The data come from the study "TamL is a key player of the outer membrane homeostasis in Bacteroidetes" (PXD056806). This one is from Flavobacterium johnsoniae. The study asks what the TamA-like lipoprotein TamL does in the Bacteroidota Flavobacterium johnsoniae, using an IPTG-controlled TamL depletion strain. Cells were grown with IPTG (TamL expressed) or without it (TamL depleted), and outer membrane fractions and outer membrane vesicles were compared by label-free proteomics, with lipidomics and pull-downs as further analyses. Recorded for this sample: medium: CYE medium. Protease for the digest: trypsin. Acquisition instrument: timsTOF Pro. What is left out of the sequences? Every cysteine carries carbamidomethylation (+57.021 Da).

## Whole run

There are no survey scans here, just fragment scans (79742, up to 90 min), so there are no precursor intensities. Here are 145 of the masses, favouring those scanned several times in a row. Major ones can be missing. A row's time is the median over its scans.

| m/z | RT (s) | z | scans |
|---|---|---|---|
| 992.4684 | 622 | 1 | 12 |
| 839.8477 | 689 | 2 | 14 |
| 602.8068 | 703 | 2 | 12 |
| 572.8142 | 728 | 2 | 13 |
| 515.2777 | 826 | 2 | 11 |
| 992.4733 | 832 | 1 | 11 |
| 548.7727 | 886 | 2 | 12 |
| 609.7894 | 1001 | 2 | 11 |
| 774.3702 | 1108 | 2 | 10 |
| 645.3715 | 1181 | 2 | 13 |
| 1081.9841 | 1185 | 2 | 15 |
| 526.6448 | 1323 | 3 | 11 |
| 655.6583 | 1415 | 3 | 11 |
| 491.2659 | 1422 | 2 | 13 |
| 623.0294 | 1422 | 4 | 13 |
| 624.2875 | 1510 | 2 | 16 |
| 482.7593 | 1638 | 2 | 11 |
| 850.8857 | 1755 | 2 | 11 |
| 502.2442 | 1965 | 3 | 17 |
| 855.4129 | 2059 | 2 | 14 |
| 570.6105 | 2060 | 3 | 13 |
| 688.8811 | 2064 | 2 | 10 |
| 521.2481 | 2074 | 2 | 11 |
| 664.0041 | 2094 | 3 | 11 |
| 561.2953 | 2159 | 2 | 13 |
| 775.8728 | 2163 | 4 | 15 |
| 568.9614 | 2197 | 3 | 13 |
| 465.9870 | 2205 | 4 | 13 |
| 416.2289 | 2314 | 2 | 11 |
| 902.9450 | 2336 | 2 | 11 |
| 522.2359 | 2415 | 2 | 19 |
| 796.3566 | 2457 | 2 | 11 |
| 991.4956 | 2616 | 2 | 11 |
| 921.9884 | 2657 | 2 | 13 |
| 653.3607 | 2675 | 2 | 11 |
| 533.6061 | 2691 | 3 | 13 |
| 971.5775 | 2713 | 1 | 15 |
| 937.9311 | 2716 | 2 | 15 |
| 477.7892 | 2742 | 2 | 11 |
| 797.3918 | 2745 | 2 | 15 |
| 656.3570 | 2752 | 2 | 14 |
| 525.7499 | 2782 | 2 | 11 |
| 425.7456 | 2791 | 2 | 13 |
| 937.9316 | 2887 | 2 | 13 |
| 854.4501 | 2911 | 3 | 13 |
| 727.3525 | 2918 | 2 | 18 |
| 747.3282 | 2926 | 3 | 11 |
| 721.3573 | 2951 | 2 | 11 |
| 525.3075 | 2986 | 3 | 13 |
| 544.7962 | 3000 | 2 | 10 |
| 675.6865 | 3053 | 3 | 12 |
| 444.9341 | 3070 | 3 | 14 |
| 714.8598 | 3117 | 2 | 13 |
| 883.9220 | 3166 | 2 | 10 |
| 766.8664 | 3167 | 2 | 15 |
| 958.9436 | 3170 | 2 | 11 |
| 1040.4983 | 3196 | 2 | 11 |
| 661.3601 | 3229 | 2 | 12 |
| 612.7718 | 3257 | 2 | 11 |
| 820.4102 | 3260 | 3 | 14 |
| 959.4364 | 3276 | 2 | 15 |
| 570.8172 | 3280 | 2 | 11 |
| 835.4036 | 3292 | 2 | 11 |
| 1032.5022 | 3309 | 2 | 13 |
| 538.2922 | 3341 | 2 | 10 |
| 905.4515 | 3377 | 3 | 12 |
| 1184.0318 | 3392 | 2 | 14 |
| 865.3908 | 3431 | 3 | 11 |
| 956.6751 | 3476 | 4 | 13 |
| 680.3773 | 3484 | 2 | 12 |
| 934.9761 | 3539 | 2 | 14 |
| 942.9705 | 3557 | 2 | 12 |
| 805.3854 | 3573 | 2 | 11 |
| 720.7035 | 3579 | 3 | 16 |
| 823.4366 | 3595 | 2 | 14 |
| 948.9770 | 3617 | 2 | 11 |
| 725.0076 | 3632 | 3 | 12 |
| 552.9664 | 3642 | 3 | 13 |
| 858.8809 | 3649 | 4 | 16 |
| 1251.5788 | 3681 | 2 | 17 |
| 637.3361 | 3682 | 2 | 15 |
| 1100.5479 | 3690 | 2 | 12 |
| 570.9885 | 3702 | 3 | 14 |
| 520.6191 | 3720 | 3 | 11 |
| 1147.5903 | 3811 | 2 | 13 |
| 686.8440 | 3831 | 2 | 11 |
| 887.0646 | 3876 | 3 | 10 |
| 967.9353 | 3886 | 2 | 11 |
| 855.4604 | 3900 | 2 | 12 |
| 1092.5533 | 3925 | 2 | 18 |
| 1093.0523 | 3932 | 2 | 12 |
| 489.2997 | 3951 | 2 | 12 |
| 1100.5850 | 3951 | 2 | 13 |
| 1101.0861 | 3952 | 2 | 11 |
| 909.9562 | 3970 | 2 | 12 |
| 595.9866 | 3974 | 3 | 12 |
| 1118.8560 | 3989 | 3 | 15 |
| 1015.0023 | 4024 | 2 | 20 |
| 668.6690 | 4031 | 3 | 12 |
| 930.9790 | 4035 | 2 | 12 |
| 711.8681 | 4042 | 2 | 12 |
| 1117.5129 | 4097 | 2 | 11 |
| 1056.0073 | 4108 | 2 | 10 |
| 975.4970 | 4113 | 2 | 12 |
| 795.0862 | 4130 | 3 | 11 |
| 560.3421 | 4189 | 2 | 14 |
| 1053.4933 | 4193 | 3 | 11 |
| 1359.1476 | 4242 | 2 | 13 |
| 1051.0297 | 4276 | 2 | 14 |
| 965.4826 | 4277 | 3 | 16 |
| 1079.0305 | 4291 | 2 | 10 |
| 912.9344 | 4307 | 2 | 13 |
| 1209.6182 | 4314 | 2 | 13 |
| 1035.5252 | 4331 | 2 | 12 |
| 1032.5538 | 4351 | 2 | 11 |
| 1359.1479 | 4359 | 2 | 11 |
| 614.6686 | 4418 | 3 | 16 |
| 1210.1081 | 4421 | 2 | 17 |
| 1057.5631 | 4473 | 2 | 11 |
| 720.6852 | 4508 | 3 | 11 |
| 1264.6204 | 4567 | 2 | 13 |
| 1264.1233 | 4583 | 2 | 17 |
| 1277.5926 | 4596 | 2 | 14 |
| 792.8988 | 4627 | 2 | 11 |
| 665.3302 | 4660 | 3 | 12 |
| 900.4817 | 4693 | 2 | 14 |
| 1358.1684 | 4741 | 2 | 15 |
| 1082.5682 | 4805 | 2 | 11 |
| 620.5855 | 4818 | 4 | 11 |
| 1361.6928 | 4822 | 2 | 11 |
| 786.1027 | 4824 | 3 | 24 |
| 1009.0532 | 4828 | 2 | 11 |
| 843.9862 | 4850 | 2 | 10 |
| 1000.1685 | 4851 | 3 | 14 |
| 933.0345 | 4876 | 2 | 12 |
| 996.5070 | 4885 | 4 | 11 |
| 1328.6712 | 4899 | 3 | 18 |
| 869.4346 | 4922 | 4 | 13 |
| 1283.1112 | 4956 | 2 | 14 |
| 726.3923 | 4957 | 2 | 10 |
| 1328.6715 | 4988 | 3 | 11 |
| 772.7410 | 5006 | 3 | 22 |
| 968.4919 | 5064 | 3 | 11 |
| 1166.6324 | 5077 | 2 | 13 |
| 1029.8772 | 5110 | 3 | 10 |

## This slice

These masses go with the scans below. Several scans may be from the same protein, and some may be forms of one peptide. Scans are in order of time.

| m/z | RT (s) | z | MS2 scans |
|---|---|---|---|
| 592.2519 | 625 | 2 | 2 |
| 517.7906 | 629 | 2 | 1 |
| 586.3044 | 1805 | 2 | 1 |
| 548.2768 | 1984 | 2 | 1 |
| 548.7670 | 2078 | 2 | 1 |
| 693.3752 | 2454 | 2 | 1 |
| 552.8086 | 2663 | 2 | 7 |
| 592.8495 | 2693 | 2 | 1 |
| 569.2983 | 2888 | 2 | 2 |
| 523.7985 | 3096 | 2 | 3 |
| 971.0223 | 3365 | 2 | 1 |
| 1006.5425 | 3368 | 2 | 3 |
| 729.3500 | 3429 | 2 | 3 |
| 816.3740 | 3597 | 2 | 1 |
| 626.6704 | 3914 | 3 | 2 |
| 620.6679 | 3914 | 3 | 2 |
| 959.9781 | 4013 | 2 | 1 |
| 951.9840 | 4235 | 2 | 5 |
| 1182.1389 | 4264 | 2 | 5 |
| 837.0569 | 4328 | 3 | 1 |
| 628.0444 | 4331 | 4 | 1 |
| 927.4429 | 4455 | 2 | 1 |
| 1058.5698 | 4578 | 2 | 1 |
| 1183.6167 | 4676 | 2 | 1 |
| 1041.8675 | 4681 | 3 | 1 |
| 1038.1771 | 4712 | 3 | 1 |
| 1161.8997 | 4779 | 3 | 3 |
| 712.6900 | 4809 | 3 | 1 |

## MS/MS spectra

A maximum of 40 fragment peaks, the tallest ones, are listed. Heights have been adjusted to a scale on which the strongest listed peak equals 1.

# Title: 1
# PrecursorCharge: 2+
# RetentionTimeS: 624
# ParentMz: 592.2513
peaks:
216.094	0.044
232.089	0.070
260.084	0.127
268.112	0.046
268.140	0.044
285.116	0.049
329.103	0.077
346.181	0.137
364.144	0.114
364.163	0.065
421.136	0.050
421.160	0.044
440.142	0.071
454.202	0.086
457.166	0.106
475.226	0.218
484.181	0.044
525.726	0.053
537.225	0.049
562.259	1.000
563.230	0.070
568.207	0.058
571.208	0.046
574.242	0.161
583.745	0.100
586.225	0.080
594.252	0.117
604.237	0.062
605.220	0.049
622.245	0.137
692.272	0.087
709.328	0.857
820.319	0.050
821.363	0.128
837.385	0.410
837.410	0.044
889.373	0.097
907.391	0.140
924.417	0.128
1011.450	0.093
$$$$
Explained peaks: 346.181 is y3+ +GNR, 475.226 is y4+ +E, 562.259 is y5+ +S, 709.328 is y6+ +F, 837.385 is y7+ +Q, 924.417 is y8+ +S, 1011.450 is y9+ +S, 260.084 is b3+ +DGS, 622.245 is b6+ +SQF, 907.391 is y8-NH3+, 454.202 is y8-NH3++, 525.726 is y10-H2O++, 457.166 is b5-H2O+, 604.237 is b6-H2O+, 605.220 is b6-NH3+, 820.319 is b8-H2O+, 232.089 is a3+, 594.252 is a6+, 583.745 is prec-NH3++
Peptide candidates: {"DGSSQFSEGNR": "high"}

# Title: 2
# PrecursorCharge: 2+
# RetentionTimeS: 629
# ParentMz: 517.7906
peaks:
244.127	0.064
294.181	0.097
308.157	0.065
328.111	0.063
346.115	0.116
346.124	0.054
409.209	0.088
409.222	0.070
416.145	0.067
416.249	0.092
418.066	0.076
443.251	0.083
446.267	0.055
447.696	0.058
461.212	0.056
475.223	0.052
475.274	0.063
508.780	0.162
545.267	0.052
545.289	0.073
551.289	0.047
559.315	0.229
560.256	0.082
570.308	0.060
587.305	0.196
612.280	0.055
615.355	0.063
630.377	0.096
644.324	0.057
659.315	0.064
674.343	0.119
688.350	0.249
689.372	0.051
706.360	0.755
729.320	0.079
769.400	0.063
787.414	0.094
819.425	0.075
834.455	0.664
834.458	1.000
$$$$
Explained peaks: 706.360 is y6+, 834.458 is y7+ +K, 416.249 is b4+, 545.289 is b5+ +E, 674.343 is b6+ +E, 787.414 is b7+ +I, 688.350 is y6-H2O+, 409.222 is y7-NH3++, 769.400 is b7-H2O+, 508.780 is prec-H2O++, 328.111 is internal SEE-H2O, 346.124 is internal SEE
Peptide candidates: {"SLKSEEITK": "fairly high", "SIKSEEITK": "very low"}
The I/L forms fit the peaks equally well.

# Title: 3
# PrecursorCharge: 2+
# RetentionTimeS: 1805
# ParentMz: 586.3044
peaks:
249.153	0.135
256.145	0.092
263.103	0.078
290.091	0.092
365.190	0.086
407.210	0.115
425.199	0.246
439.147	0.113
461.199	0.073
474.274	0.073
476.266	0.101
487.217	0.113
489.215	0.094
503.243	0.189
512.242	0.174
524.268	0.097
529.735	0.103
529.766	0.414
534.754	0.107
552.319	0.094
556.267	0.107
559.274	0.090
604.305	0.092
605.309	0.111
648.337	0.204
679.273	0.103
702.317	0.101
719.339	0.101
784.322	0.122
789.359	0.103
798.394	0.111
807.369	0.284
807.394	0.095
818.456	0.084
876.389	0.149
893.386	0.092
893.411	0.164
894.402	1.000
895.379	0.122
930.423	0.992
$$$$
Explained peaks: 425.199 is y3+ +YDK, 524.268 is y4+ +V, 930.423 is y8+, 529.766 is y9++ +K, 648.337 is b6+
Peptide candidates: {"LKGSFDVYDK": "fairly high"}

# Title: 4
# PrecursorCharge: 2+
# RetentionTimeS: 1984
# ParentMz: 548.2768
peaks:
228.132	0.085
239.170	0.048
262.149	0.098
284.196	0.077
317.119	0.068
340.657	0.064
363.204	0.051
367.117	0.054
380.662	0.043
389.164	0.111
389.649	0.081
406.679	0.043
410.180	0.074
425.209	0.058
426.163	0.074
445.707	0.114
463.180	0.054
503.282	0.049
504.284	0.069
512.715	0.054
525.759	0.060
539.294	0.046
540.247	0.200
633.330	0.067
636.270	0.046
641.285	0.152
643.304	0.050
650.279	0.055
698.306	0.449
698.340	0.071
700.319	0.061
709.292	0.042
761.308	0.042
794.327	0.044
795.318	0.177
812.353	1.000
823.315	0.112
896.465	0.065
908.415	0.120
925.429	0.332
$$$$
Explained peaks: 262.149 is y2+ +SR, 425.209 is y3+ +Y, 540.247 is y4+ +D, 641.285 is y5+ +T, 698.306 is y6+ +G, 812.353 is y7+ +N, 406.679 is y7++, 925.429 is y8+ +L, 284.196 is b3+ +GIL, 340.657 is y6-H2O++, 794.327 is y7-H2O+, 795.318 is y7-NH3+, 908.415 is y8-NH3+, 228.132 is internal LN
Peptide candidates: {"GILNGTDYSR": "high"}

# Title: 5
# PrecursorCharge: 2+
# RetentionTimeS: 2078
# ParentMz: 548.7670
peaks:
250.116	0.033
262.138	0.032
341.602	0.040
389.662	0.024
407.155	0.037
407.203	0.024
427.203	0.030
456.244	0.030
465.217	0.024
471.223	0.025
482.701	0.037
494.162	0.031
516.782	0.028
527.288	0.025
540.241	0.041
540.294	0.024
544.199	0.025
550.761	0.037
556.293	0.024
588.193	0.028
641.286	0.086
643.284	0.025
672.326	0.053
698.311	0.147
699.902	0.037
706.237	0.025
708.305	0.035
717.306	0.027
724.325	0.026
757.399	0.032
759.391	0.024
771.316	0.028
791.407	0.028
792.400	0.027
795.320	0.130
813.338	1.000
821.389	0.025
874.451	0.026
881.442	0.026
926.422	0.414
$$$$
Compared with scan 4, the neutral mass is about 0.98 Da heavier. Recurring here: that scan's y4+, y5+ and y6+. Shifted by that mass: that scan's y7+ to 813.338, y8+ to 926.422.
Explained peaks: 540.241 is y4+, 641.286 is y5+ +T, 698.311 is y6+ +G, 813.338 is y7+ +N(+0.98), 926.422 is y8+ +L, 456.244 is b5+, 672.326 is b7+ +TD, 407.203 is y3-H2O+, 795.320 is y7-H2O+
Peptide candidates: {"GILN(+0.98)GTDYSR": "high"}

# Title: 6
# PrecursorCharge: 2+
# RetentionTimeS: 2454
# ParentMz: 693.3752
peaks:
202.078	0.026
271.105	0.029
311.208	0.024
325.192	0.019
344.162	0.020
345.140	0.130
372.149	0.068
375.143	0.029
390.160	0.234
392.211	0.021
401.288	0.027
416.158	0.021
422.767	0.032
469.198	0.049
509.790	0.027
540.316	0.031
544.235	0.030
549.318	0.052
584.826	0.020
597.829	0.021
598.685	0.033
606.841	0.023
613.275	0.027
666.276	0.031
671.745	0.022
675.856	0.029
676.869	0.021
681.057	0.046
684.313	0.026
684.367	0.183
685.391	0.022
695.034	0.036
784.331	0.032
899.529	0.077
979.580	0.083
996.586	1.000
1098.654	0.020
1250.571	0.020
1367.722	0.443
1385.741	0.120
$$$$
Explained peaks: 401.288 is y3+ +IIR, 899.529 is y9+, 996.586 is y10+ +P, 549.318 is y11++ +T, 390.160 is b4+, 544.235 is b6+ +PG, 540.316 is y11-H2O++, 597.829 is y12-NH3++, 271.105 is b3-H2O+, 372.149 is b4-H2O+, 469.198 is b5-H2O+, 684.367 is prec-H2O++, 1385.741 is prec+
Peptide candidates: {"SSNTPGGTPSVIIR": "fairly high"}

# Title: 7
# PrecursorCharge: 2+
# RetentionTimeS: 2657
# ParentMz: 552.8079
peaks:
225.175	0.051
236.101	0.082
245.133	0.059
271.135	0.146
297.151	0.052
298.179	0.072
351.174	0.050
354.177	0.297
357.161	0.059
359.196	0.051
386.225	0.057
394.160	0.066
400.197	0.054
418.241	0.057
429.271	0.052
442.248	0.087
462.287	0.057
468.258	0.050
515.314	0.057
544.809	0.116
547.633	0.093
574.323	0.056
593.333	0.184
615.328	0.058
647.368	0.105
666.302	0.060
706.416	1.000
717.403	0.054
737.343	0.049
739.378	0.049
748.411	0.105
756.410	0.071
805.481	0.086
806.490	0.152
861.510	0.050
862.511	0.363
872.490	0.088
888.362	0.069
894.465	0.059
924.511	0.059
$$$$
Explained peaks: 462.287 is y4+, 593.333 is y5+ +M, 706.416 is y6+ +I, 805.481 is y7+ +V, 862.511 is y8+ +G, 756.410 is b8+, 739.378 is b8-NH3+, 245.133 is internal IM
Peptide candidates: {"GANGVIMITTK": "high"}

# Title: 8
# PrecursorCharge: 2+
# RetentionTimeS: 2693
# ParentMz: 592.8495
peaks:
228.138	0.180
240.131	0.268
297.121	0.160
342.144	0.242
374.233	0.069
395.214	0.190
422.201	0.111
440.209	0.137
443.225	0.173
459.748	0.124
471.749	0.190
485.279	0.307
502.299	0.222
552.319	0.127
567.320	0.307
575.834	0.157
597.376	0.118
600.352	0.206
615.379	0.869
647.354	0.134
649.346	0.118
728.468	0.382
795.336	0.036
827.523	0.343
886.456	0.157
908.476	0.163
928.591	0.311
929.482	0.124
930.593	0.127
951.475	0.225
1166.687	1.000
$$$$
Explained peaks: 374.233 is y4+, 502.299 is y5+ +Q, 615.379 is y6+ +L, 728.468 is y7+ +I, 827.523 is y8+ +V, 928.591 is y9+ +T, 485.279 is y5-NH3+, 440.209 is b4-NH3+, 552.319 is b5-H2O+, 908.476 is b9-NH3+
Peptide candidates: {"QQTVILQGGLK": "fairly high"}

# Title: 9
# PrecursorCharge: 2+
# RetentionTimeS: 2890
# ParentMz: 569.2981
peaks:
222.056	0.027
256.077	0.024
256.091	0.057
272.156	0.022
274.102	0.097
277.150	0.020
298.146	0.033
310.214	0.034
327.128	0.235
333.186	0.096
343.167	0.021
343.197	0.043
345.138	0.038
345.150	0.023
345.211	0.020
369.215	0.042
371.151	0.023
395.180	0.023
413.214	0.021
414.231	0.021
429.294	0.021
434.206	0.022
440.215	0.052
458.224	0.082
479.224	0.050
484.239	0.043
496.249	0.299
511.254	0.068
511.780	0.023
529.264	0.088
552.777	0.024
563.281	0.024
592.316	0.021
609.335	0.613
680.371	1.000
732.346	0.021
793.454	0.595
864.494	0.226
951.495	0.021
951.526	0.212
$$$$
Explained peaks: 333.186 is y3+ +GTR, 496.249 is y4+ +Y, 609.335 is y5+ +I, 680.371 is y6+ +A, 793.454 is y7+ +L, 864.494 is y8+ +A, 951.526 is y9+ +S, 511.780 is y10++ +A, 274.102 is b3+ +DAS, 345.138 is b4+ +A, 458.224 is b5+ +L, 529.264 is b6+ +A, 479.224 is y4-NH3+, 592.316 is y5-NH3+, 256.091 is b3-H2O+, 327.128 is b4-H2O+, 440.215 is b5-H2O+, 511.254 is b6-H2O+, 343.197 is internal ASAL
Peptide candidates: {"DASALAIYGTR": "high"}

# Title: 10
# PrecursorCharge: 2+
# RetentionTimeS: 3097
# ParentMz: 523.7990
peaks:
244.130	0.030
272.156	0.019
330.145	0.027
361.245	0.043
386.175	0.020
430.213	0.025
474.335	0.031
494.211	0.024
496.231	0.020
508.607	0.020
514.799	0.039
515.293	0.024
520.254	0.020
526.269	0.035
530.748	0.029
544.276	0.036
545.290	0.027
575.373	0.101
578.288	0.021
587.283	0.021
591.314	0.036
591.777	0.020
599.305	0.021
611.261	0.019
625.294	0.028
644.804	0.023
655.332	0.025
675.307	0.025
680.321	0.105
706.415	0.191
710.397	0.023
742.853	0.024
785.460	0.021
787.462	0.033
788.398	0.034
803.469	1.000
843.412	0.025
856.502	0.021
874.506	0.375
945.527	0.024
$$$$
Explained peaks: 361.245 is y3+ +TLK, 474.335 is y4+ +I, 575.373 is y5+ +T, 706.415 is y6+ +M, 803.469 is y7+ +P, 874.506 is y8+ +A, 244.130 is b3+ +TAA, 785.460 is y7-H2O+, 856.502 is y8-H2O+, 514.799 is prec-H2O++, 515.293 is prec-NH3++, 330.145 is internal PMT, 544.276 is internal PMTIT
Peptide candidates: {"TAAPMTITLK": "high"}

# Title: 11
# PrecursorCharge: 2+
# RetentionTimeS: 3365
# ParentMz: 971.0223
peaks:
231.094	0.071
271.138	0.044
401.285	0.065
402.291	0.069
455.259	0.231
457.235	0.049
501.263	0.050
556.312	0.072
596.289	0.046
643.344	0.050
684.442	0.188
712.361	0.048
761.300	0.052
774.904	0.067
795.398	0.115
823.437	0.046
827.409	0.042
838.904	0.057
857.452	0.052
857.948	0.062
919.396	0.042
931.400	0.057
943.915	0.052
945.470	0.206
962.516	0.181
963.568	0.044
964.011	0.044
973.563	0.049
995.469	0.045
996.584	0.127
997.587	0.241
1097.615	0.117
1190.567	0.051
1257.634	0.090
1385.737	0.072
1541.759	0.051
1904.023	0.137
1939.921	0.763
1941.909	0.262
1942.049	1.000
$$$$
Against scan 6, this peptide measures about 555.29 Da heavier. Shared peaks include that scan's y3+ and y10+. Shifted by that mass: that scan's b4+ to 945.470 (b10+ here).
Explained peaks: 401.285 is y3+ +IIR, 684.442 is y6+ +PSV, 996.584 is y10+, 1097.615 is y11+ +T, 1385.737 is y14+ +SSN, 857.452 is y17++ +QVT, 455.259 is b5+, 556.312 is b6+ +T, 643.344 is b7+ +S, 945.470 is b10+ +SNT, 712.361 is b8-H2O+, 962.516 is prec-NH3++, 857.948 is y17++ isotope
Peptide candidates: {"AGVQVTSSNTPGGTPSVIIR": "fairly high"}

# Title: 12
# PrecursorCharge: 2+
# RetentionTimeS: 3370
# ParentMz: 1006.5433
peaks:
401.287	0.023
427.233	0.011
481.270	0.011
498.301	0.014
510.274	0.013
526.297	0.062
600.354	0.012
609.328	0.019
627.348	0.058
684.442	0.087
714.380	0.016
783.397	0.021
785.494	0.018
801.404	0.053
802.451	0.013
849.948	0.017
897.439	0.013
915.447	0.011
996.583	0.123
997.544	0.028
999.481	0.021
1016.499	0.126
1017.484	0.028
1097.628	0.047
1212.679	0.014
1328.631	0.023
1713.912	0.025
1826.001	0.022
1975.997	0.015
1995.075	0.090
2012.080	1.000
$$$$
Against scan 11, the neutral mass is about 71.04 Da heavier. Recurring here: that scan's y3+, y6+, y10+ and y11+. Moved by the same mass: scan 11's b5+ to 526.297 (b6+ here), b6+ to 627.348 (b7+ here), b7+ to 714.380 (b8+ here), b10+ to 1016.499 (b11+ here).
Explained peaks: 401.287 is y3+ +IIR, 684.442 is y6+ +PSV, 785.494 is y7+ +T, 996.583 is y10+ +PGG, 1097.628 is y11+ +T, 1713.912 is y17+, 427.233 is b5+, 526.297 is b6+ +V, 627.348 is b7+ +T, 714.380 is b8+ +S, 801.404 is b9+ +S, 915.447 is b10+ +N, 1016.499 is b11+ +T, 1328.631 is b15+, 609.328 is b7-H2O+, 783.397 is b9-H2O+, 897.439 is b10-H2O+, 999.481 is b11-NH3+, 498.301 is a6+, 997.544 is prec-H2O++, 2012.080 is prec+
Peptide candidates: {"AAGVQVTSSNTPGGTPSVIIR": "high"}

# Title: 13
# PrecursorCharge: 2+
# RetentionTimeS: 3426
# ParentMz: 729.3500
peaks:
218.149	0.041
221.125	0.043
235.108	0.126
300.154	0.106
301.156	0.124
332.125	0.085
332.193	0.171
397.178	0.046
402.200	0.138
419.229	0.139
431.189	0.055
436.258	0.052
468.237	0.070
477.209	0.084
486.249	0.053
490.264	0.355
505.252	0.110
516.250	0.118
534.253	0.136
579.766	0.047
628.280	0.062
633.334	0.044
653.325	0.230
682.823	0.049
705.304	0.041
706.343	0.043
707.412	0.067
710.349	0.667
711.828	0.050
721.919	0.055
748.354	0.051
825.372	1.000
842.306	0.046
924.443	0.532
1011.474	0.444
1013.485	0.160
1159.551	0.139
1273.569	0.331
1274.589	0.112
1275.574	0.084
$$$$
Explained peaks: 218.149 is y2+ +AK, 332.193 is y4+ +GG, 490.264 is y6+ +GT, 653.325 is y7+ +Y, 710.349 is y8+ +G, 825.372 is y9+ +D, 924.443 is y10+ +V, 1011.474 is y11+ +S, 579.766 is y12++ +F, 1273.569 is y13+ +D, 300.154 is b3+ +AID, 534.253 is b5+ +FS, 633.334 is b6+ +V, 748.354 is b7+ +D, 628.280 is y13-H2O++, 516.250 is b5-H2O+, 235.108 is internal FS
Peptide candidates: {"AIDFSVDGYGTGGAK": "high"}

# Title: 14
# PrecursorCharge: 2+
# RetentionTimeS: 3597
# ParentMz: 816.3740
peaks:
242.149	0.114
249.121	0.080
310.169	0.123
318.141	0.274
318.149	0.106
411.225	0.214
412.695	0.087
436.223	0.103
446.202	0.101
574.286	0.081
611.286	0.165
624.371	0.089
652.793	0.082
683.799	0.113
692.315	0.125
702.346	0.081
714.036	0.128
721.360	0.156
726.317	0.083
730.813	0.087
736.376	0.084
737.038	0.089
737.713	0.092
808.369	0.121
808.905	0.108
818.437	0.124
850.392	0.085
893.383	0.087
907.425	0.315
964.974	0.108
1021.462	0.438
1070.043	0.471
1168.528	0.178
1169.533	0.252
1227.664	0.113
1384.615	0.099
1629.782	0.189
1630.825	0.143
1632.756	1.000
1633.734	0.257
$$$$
Explained peaks: 411.225 is y3+ +TYK, 574.286 is y4+ +Y, 721.360 is y5+ +F, 850.392 is y6+ +E, 907.425 is y7+ +G, 1021.462 is y8+ +N, 1168.528 is y9+ +F, 692.315 is y11++ +SQ, 249.121 is b2+ +FT, 611.286 is b5+ +SQF, 683.799 is y11-NH3++, 318.149 is b3-H2O+, 446.202 is b4-H2O+, 893.383 is b8-H2O+, 1169.533 is y9+ isotope
Peptide candidates: {"FTSQFNGEFYTYK": "high"}

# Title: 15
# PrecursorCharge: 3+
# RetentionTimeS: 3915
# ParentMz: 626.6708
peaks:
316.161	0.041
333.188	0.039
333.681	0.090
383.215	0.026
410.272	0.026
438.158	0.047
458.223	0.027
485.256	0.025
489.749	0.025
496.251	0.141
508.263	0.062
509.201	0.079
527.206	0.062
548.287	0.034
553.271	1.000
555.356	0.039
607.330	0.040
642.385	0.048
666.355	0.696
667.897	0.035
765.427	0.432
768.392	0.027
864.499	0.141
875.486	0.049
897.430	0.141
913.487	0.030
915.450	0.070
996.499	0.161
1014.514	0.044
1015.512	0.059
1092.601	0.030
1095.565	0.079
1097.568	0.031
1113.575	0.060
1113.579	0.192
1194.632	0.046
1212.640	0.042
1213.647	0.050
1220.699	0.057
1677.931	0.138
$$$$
Explained peaks: 333.188 is y3+ +GTR, 496.251 is y4+ +Y, 553.271 is y5+ +G, 666.355 is y6+ +I, 333.681 is y6++, 765.427 is y7+ +V, 383.215 is y7++, 864.499 is y8+ +V, 1092.601 is y10+ +EV, 1220.699 is y11+ +K, 1677.931 is y16+, 915.450 is b9+, 458.223 is b9++, 1014.514 is b10+ +V, 1113.579 is b11+ +V, 1212.640 is b12+ +V, 316.161 is y3-NH3+, 527.206 is b6-H2O+, 768.392 is b8-H2O+, 897.430 is b9-H2O+, 996.499 is b10-H2O+, 1095.565 is b11-H2O+, 548.287 is b11-H2O++, 1194.632 is b12-H2O+, 1213.647 is b12+ isotope
Peptide candidates: {"EAGDTALKEVVVIGYGTR": "high"}

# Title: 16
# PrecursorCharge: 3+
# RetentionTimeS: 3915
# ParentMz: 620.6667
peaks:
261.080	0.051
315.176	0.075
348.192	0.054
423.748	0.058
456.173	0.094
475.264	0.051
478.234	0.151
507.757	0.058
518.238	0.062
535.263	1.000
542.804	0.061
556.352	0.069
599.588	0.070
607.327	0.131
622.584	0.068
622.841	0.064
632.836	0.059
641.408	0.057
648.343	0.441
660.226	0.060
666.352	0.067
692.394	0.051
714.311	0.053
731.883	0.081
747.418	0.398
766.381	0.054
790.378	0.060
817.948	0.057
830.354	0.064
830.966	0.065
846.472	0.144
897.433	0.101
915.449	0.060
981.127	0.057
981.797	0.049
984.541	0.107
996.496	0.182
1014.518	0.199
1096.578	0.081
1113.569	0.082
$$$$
Explained peaks: 315.176 is y3+ +GT(-18.01)R, 478.234 is y4+ +Y, 535.263 is y5+ +G, 648.343 is y6+ +I, 747.418 is y7+ +V, 846.472 is y8+ +V, 423.748 is y8++, 915.449 is b9+, 1014.518 is b10+ +V, 507.757 is b10++, 1113.569 is b11+ +V, 518.238 is y5-NH3+, 456.173 is b5-H2O+, 897.433 is b9-H2O+, 996.496 is b10-H2O+
Peptide candidates: {"EAGDTALKEVVVIGYGT(-18.01)R": "low"}

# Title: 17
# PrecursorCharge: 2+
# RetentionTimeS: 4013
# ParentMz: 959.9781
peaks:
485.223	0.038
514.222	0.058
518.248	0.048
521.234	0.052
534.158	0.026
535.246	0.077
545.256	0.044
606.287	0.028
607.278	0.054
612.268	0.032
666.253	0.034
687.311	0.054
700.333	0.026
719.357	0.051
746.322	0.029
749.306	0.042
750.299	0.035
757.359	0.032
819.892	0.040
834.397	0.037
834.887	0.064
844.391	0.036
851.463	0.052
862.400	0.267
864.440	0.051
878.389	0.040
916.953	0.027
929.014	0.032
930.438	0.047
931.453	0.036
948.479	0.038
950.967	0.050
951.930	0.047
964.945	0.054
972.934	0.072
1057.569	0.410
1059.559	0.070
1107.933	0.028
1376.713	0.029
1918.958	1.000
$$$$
Explained peaks: 535.246 is y5+, 606.287 is y6+ +A, 719.357 is y7+ +I, 1057.569 is y11+, 545.256 is b6+, 749.306 is b8+ +M(+15.99)G, 862.400 is b9+ +I, 844.391 is b9-H2O+, 834.397 is a9+, 950.967 is prec-H2O++, 1918.958 is prec+
Peptide candidates: {"VVDSSGM(+15.99)GIPGAIIASSDAR": "fairly high"}

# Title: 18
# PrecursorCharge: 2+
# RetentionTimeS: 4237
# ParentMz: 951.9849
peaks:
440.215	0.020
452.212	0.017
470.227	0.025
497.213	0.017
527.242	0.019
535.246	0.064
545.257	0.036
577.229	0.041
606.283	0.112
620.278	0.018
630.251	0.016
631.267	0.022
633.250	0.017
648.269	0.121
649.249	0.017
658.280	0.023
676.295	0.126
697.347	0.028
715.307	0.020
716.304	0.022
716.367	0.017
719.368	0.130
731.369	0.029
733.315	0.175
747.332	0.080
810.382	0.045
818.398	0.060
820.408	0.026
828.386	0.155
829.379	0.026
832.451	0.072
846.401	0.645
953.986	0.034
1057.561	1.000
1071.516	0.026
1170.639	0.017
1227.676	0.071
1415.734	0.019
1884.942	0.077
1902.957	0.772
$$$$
Compared with scan 17, this peptide measures about 15.99 Da lighter. Recurring here: scan 17's b6+, y5+, y6+, y7+ and y11+. Shifted by that mass: scan 17's b8+ to 733.315, b9+ to 846.401.
Explained peaks: 535.246 is y5+, 606.283 is y6+ +A, 719.368 is y7+ +I, 832.451 is y8+ +I, 1057.561 is y11+ +PGA, 1170.639 is y12+ +I, 1227.676 is y13+ +G, 1415.734 is y15+ +GM, 545.257 is b6+, 676.295 is b7+ +M, 733.315 is b8+ +G, 846.401 is b9+ +I, 1071.516 is b12+ +PGA, 470.227 is b5-H2O+, 527.242 is b6-H2O+, 658.280 is b7-H2O+, 715.307 is b8-H2O+, 828.386 is b9-H2O+, 1902.957 is prec+
Peptide candidates: {"VVDSSGMGIPGAIIASSDAR": "fairly high"}

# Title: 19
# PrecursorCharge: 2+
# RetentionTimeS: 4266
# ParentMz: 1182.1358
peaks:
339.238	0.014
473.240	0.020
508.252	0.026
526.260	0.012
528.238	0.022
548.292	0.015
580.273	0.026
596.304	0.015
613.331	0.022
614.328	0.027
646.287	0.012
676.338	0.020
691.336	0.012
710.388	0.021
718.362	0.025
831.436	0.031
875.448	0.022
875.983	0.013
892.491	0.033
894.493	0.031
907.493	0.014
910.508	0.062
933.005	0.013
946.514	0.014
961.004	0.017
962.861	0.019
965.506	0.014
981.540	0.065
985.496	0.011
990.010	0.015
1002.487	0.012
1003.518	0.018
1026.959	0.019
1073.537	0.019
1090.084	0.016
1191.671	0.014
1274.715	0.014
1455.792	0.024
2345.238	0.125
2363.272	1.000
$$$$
Explained peaks: 831.436 is y8+, 1002.487 is y10+ +GN, 1073.537 is y11+ +A, 875.983 is y18++, 933.005 is y19++ +N, 990.010 is y20++ +N, 1090.084 is y22++ +SL, 613.331 is b6+, 710.388 is b7+ +P, 910.508 is b9+ +SI, 981.540 is b10+ +A, 1191.671 is b12+ +PI, 473.240 is y4-NH3+, 596.304 is b6-NH3+, 892.491 is b9-H2O+, 2363.272 is prec+
Peptide candidates: {"LASLNNPSIAPIVAGNLGNGQNTK": "fairly high"}

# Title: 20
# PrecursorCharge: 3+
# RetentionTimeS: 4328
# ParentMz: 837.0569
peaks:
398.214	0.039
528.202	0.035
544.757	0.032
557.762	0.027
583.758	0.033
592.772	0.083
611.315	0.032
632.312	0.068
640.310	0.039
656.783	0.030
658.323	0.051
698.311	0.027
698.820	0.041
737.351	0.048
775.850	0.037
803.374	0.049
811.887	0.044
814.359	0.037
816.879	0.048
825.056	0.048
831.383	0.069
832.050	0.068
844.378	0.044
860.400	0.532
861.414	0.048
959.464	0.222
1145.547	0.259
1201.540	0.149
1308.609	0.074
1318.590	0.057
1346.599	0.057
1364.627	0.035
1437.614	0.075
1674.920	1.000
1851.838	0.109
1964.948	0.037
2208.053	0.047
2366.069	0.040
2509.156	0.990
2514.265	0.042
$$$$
Explained peaks: 398.214 is y3+ +HNK, 632.312 is y5+ +FS, 803.374 is y7+ +GN, 860.400 is y8+ +G, 959.464 is y9+ +V, 1145.547 is y10+ +W, 1308.609 is y11+ +Y, 811.887 is y14++ +NLS, 1851.838 is y16+ +ND, 1964.948 is y17+ +I, 2208.053 is y19+ +DK, 658.323 is b5+, 557.762 is b9++, 1201.540 is b10+ +S, 1364.627 is b11+ +Y, 775.850 is b12++ +W, 528.202 is b4-NH3+, 640.310 is b5-H2O+, 592.772 is b10-NH3++, 1346.599 is b11-H2O+, 816.879 is b13-NH3++, 831.383 is prec-NH3+++, 2509.156 is prec+
Peptide candidates: {"WDDKINDNLSYWVGGNFSHNK": "high"}

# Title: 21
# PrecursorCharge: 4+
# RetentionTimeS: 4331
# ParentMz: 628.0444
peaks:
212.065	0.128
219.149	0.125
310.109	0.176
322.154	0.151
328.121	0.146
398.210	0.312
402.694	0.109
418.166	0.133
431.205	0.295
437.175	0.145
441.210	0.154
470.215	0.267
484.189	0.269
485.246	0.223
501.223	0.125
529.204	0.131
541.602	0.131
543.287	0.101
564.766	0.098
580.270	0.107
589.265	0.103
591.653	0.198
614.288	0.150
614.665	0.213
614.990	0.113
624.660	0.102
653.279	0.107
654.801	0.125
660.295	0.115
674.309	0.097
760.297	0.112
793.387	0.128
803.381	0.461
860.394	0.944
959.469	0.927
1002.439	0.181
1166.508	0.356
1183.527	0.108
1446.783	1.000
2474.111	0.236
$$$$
The same neutral mass as scan 20, at another charge and at about the same time. The peaks in common include scan 20's y3+, y7+, y8+ and y9+.
Explained peaks: 398.210 is y3+ +HNK, 485.246 is y4+ +S, 803.381 is y7+ +GNF, 860.394 is y8+ +G, 959.469 is y9+ +V, 654.801 is y11++ +YW, 541.602 is y14+++ +NLS, 501.223 is b8++, 564.766 is y10-NH3++, 1183.527 is b10-H2O+, 674.309 is b11-NH3++
Peptide candidates: {"WDDKINDNLSYWVGGNFSHNK": "fairly high"}

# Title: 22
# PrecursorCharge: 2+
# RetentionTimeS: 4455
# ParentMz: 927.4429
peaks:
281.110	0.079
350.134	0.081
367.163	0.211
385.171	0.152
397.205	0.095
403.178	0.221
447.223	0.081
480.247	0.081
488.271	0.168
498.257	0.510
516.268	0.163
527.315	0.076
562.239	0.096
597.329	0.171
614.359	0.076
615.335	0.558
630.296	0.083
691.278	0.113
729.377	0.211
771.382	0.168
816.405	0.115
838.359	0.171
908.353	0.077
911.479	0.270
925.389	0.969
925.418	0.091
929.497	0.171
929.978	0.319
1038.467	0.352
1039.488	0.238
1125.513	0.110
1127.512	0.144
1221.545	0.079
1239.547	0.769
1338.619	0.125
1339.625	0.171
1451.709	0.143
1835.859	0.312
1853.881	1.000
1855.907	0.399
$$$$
Explained peaks: no ion series assigned
Peptide candidates: not identified

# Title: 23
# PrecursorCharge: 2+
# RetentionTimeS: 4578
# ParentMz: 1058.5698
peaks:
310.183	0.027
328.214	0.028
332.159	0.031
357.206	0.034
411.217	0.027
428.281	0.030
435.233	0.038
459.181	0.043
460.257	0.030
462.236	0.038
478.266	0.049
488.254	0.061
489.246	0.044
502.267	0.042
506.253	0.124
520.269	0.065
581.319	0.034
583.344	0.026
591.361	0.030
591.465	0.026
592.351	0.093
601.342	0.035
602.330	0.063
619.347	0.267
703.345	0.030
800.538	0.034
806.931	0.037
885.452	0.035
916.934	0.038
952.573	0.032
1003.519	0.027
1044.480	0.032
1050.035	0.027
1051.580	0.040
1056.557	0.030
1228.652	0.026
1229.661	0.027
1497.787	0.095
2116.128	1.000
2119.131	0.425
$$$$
Explained peaks: 411.217 is y3+ +TYK, 581.319 is y5+ +GL, 1228.652 is y11+, 1497.787 is y14+ +PTA, 506.253 is b5+, 619.347 is b6+ +L, 488.254 is b5-H2O+, 601.342 is b6-H2O+, 1050.035 is prec-NH3++, 1229.661 is y11+ isotope
Peptide candidates: {"YVGSVLPTANYGVTLGLTYK": "fairly high"}

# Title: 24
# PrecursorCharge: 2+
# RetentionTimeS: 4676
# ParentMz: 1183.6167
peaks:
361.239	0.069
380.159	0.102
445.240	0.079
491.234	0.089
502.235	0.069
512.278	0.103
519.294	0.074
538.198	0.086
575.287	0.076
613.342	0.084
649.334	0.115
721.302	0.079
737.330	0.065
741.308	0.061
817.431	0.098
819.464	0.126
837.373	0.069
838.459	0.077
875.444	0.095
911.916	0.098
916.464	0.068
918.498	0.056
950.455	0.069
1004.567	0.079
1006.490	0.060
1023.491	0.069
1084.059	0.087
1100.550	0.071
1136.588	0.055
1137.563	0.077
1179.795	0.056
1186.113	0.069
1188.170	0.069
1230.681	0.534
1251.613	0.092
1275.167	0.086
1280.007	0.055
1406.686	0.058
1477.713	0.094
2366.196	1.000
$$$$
Explained peaks: 361.239 is y3+ +TLK, 819.464 is y7+, 1230.681 is y12+, 445.240 is b4+, 649.334 is b6+ +GF, 950.455 is b9+ +DSV, 1136.588 is b11+ +SV
Peptide candidates: {"ISMLGFDSVSVPATAAPM(+15.99)TITLK": "fairly high"}

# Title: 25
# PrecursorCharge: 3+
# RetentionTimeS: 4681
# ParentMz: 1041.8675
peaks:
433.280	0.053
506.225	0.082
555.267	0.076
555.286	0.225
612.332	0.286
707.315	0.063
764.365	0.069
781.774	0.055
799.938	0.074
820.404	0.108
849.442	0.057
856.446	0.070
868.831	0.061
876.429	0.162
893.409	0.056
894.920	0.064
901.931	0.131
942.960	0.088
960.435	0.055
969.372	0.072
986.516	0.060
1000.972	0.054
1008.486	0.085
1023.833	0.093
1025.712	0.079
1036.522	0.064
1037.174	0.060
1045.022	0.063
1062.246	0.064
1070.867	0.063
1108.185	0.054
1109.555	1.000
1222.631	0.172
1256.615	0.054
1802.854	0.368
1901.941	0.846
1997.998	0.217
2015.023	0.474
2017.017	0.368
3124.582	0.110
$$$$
Explained peaks: 849.442 is y8+, 1109.555 is y10+ +PY, 555.286 is y10++, 1222.631 is y11+ +L, 506.225 is b5+, 707.315 is b13++, 820.404 is b15++ +IL, 1802.854 is b16+ +Y, 901.931 is b16++, 1901.941 is b17+ +V, 2015.023 is b18+ +L, 893.409 is b16-NH3++, 942.960 is b17-NH3++, 1997.998 is b18-NH3+
Peptide candidates: {"GSFDVYDKNTTNAILYVLPYSTSGLTQR": "fairly high"}

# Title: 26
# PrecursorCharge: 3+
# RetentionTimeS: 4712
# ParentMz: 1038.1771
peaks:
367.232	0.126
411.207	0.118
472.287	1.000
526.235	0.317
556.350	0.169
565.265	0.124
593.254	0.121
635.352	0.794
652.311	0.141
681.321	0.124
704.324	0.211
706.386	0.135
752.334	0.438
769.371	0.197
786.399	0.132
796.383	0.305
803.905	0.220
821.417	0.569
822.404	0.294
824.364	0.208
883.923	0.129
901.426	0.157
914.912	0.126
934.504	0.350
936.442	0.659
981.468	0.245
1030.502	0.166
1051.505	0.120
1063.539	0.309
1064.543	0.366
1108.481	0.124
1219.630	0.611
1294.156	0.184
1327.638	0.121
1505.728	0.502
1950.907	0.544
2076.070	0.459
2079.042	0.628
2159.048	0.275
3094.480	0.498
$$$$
Explained peaks: 472.287 is y4+, 635.352 is y5+ +Y, 706.386 is y6+ +A, 821.417 is y7+ +D, 411.207 is y7++, 934.504 is y8+ +L, 1063.539 is y9+ +E, 1219.630 is y11+ +GV, 803.905 is y15++, 1294.156 is y25++, 526.235 is b5+, 752.334 is b7+ +PE, 936.442 is b9+ +AL, 1108.481 is b11+ +GD, 1950.907 is b20+, 1051.505 is y20-H2O++, 2159.048 is y21-H2O+, 1064.543 is y9+ isotope
Peptide candidates: {"FSGFSPEALGDGELVTGTQGVELDAYPSLR": "fairly high"}

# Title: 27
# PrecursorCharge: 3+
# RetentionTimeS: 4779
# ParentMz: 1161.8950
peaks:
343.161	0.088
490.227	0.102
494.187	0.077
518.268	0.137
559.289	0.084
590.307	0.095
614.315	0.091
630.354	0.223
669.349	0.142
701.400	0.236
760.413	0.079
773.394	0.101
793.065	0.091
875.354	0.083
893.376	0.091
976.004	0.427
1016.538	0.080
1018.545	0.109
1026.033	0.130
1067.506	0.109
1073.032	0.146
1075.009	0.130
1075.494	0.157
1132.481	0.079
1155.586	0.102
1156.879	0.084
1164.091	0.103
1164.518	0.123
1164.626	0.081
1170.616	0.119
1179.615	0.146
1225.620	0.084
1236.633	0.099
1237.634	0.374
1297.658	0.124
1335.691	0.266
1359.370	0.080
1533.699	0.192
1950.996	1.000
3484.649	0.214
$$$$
Explained peaks: 630.354 is y5+, 701.400 is y6+ +A, 1016.538 is y9+ +TDV, 1179.615 is y10+ +Y, 590.307 is y10++, 1236.633 is y11+ +G, 1335.691 is y12+ +V, 1950.996 is y18+, 976.004 is y18++, 343.161 is b3+ +NVE, 1533.699 is b14+, 875.354 is b8-NH3+, 1132.481 is b10-NH3+
Peptide candidates: {"NVEANSNYWALDGVPYAANVVGYTDVALNQQK": "fairly high"}

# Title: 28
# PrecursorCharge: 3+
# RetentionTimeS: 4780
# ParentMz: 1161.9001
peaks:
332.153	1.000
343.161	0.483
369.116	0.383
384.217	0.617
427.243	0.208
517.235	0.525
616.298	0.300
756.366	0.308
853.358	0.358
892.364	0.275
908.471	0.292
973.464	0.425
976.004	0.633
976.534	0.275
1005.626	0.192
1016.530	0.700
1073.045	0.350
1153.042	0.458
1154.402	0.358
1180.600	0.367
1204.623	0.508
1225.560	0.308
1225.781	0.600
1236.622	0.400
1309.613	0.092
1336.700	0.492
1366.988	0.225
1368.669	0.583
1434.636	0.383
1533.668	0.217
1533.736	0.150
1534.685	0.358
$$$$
The same precursor as scan 27 and at about the same time. Shared peaks include scan 27's b3+, b14+, y9+, y11+ and y18++.
Explained peaks: 1016.530 is y9+, 1236.622 is y11+ +GY, 976.004 is y18++, 343.161 is b3+ +NVE, 892.364 is b8+, 1434.636 is b13+, 1533.668 is b14+ +V
Peptide candidates: {"NVEANSNYWALDGVPYAANVVGYTDVALNQQK": "low"}

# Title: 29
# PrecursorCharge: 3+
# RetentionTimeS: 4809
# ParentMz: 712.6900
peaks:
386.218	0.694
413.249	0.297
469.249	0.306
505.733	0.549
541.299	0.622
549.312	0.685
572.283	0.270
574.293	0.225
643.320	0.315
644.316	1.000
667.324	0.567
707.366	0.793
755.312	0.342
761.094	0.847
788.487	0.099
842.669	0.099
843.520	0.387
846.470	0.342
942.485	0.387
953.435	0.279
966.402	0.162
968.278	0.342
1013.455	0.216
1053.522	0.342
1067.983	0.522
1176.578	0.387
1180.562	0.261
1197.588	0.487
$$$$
Explained peaks: 386.218 is y3+ +PNR, 572.283 is y5+ +AD, 643.320 is y6+ +A, 942.485 is y8+ +WL, 1176.578 is b10-H2O+
Peptide candidates: {"QYNYVDNLAIWLAADPNR": "low"}

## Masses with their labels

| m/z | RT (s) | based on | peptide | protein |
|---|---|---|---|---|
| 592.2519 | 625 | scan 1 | DGSSQFSEGNR | SusC-like TonB-dependent receptor (A5FE36) |
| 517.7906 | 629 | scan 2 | SLKSEEITK | SusC-like TonB-dependent receptor (A5FE36) |
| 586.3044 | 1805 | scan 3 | LKGSFDVYDK | SusC-like TonB-dependent receptor (A5FE36) |
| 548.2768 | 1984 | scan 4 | GILNGTDYSR | SusC-like TonB-dependent receptor (A5FE36) |
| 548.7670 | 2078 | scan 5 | GILN(+0.98)GTDYSR | SusC-like TonB-dependent receptor (A5FE36) |
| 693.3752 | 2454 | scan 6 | SSNTPGGTPSVIIR | SusC-like TonB-dependent receptor (A5FE36) |
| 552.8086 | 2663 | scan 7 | GANGVIMITTK | SusC-like TonB-dependent receptor (A5FE36) |
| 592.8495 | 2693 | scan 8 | QQTVILQGGLK | SusC-like TonB-dependent receptor (A5FE36) |
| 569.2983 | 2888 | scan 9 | DASALAIYGTR | SusC-like TonB-dependent receptor (A5FE36) |
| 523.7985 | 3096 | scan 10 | TAAPMTITLK | SusC-like TonB-dependent receptor (A5FE36) |
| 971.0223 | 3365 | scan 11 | AGVQVTSSNTPGGTPSVIIR | SusC-like TonB-dependent receptor (A5FE36) |
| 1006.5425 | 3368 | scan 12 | AAGVQVTSSNTPGGTPSVIIR | SusC-like TonB-dependent receptor (A5FE36) |
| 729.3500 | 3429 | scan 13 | AIDFSVDGYGTGGAK | SusC-like TonB-dependent receptor (A5FE36) |
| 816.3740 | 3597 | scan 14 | FTSQFNGEFYTYK | SusC-like TonB-dependent receptor (A5FE36) |
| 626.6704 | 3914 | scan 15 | EAGDTALKEVVVIGYGTR | SusC-like TonB-dependent receptor (A5FE36) |
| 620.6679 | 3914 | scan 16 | EAGDTALKEVVVIGYGT(-18.01)R (only a guess) | SusC-like TonB-dependent receptor (A5FE36), if the peptide is right |
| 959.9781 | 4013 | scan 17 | VVDSSGM(+15.99)GIPGAIIASSDAR | SusC-like TonB-dependent receptor (A5FE36) |
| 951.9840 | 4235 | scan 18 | VVDSSGMGIPGAIIASSDAR | SusC-like TonB-dependent receptor (A5FE36) |
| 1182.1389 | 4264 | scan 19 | LASLNNPSIAPIVAGNLGNGQNTK | SusC-like TonB-dependent receptor (A5FE36) |
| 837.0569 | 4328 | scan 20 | WDDKINDNLSYWVGGNFSHNK | SusC-like TonB-dependent receptor (A5FE36) |
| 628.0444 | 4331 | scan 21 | WDDKINDNLSYWVGGNFSHNK | SusC-like TonB-dependent receptor (A5FE36) |
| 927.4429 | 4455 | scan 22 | unassigned | - |
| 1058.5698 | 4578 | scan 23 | YVGSVLPTANYGVTLGLTYK | SusC-like TonB-dependent receptor (A5FE36) |
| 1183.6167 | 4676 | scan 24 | ISMLGFDSVSVPATAAPM(+15.99)TITLK | SusC-like TonB-dependent receptor (A5FE36) |
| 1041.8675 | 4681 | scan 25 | GSFDVYDKNTTNAILYVLPYSTSGLTQR | SusC-like TonB-dependent receptor (A5FE36) |
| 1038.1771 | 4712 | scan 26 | FSGFSPEALGDGELVTGTQGVELDAYPSLR | SusC-like TonB-dependent receptor (A5FE36) |
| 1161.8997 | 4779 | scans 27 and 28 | NVEANSNYWALDGVPYAANVVGYTDVALNQQK | SusC-like TonB-dependent receptor (A5FE36) |
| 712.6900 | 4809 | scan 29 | QYNYVDNLAIWLAADPNR (uncertain) | SusC-like TonB-dependent receptor (A5FE36), if the peptide is right |

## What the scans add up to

- Scans 1, 2, 3, 4, 5, 6, 7, 8, 9, 10, 11, 12, 13, 14, 15, 17, 18, 19, 20, 21, 23, 24, 25, 26 and 27: 22 peptides of SusC-like TonB-dependent receptor (Fjoh_3525, A5FE36). These scans cover residues 29-48, 71-111, 122-130, 144-164, 203-224, 316-325, 414-424, 435-447, 530-561, 586-596, 690-719, 738-758, 761-784, 836-870 and 961-990 of its 1000 residues. Scans 16, 28 and 29 may belong here too.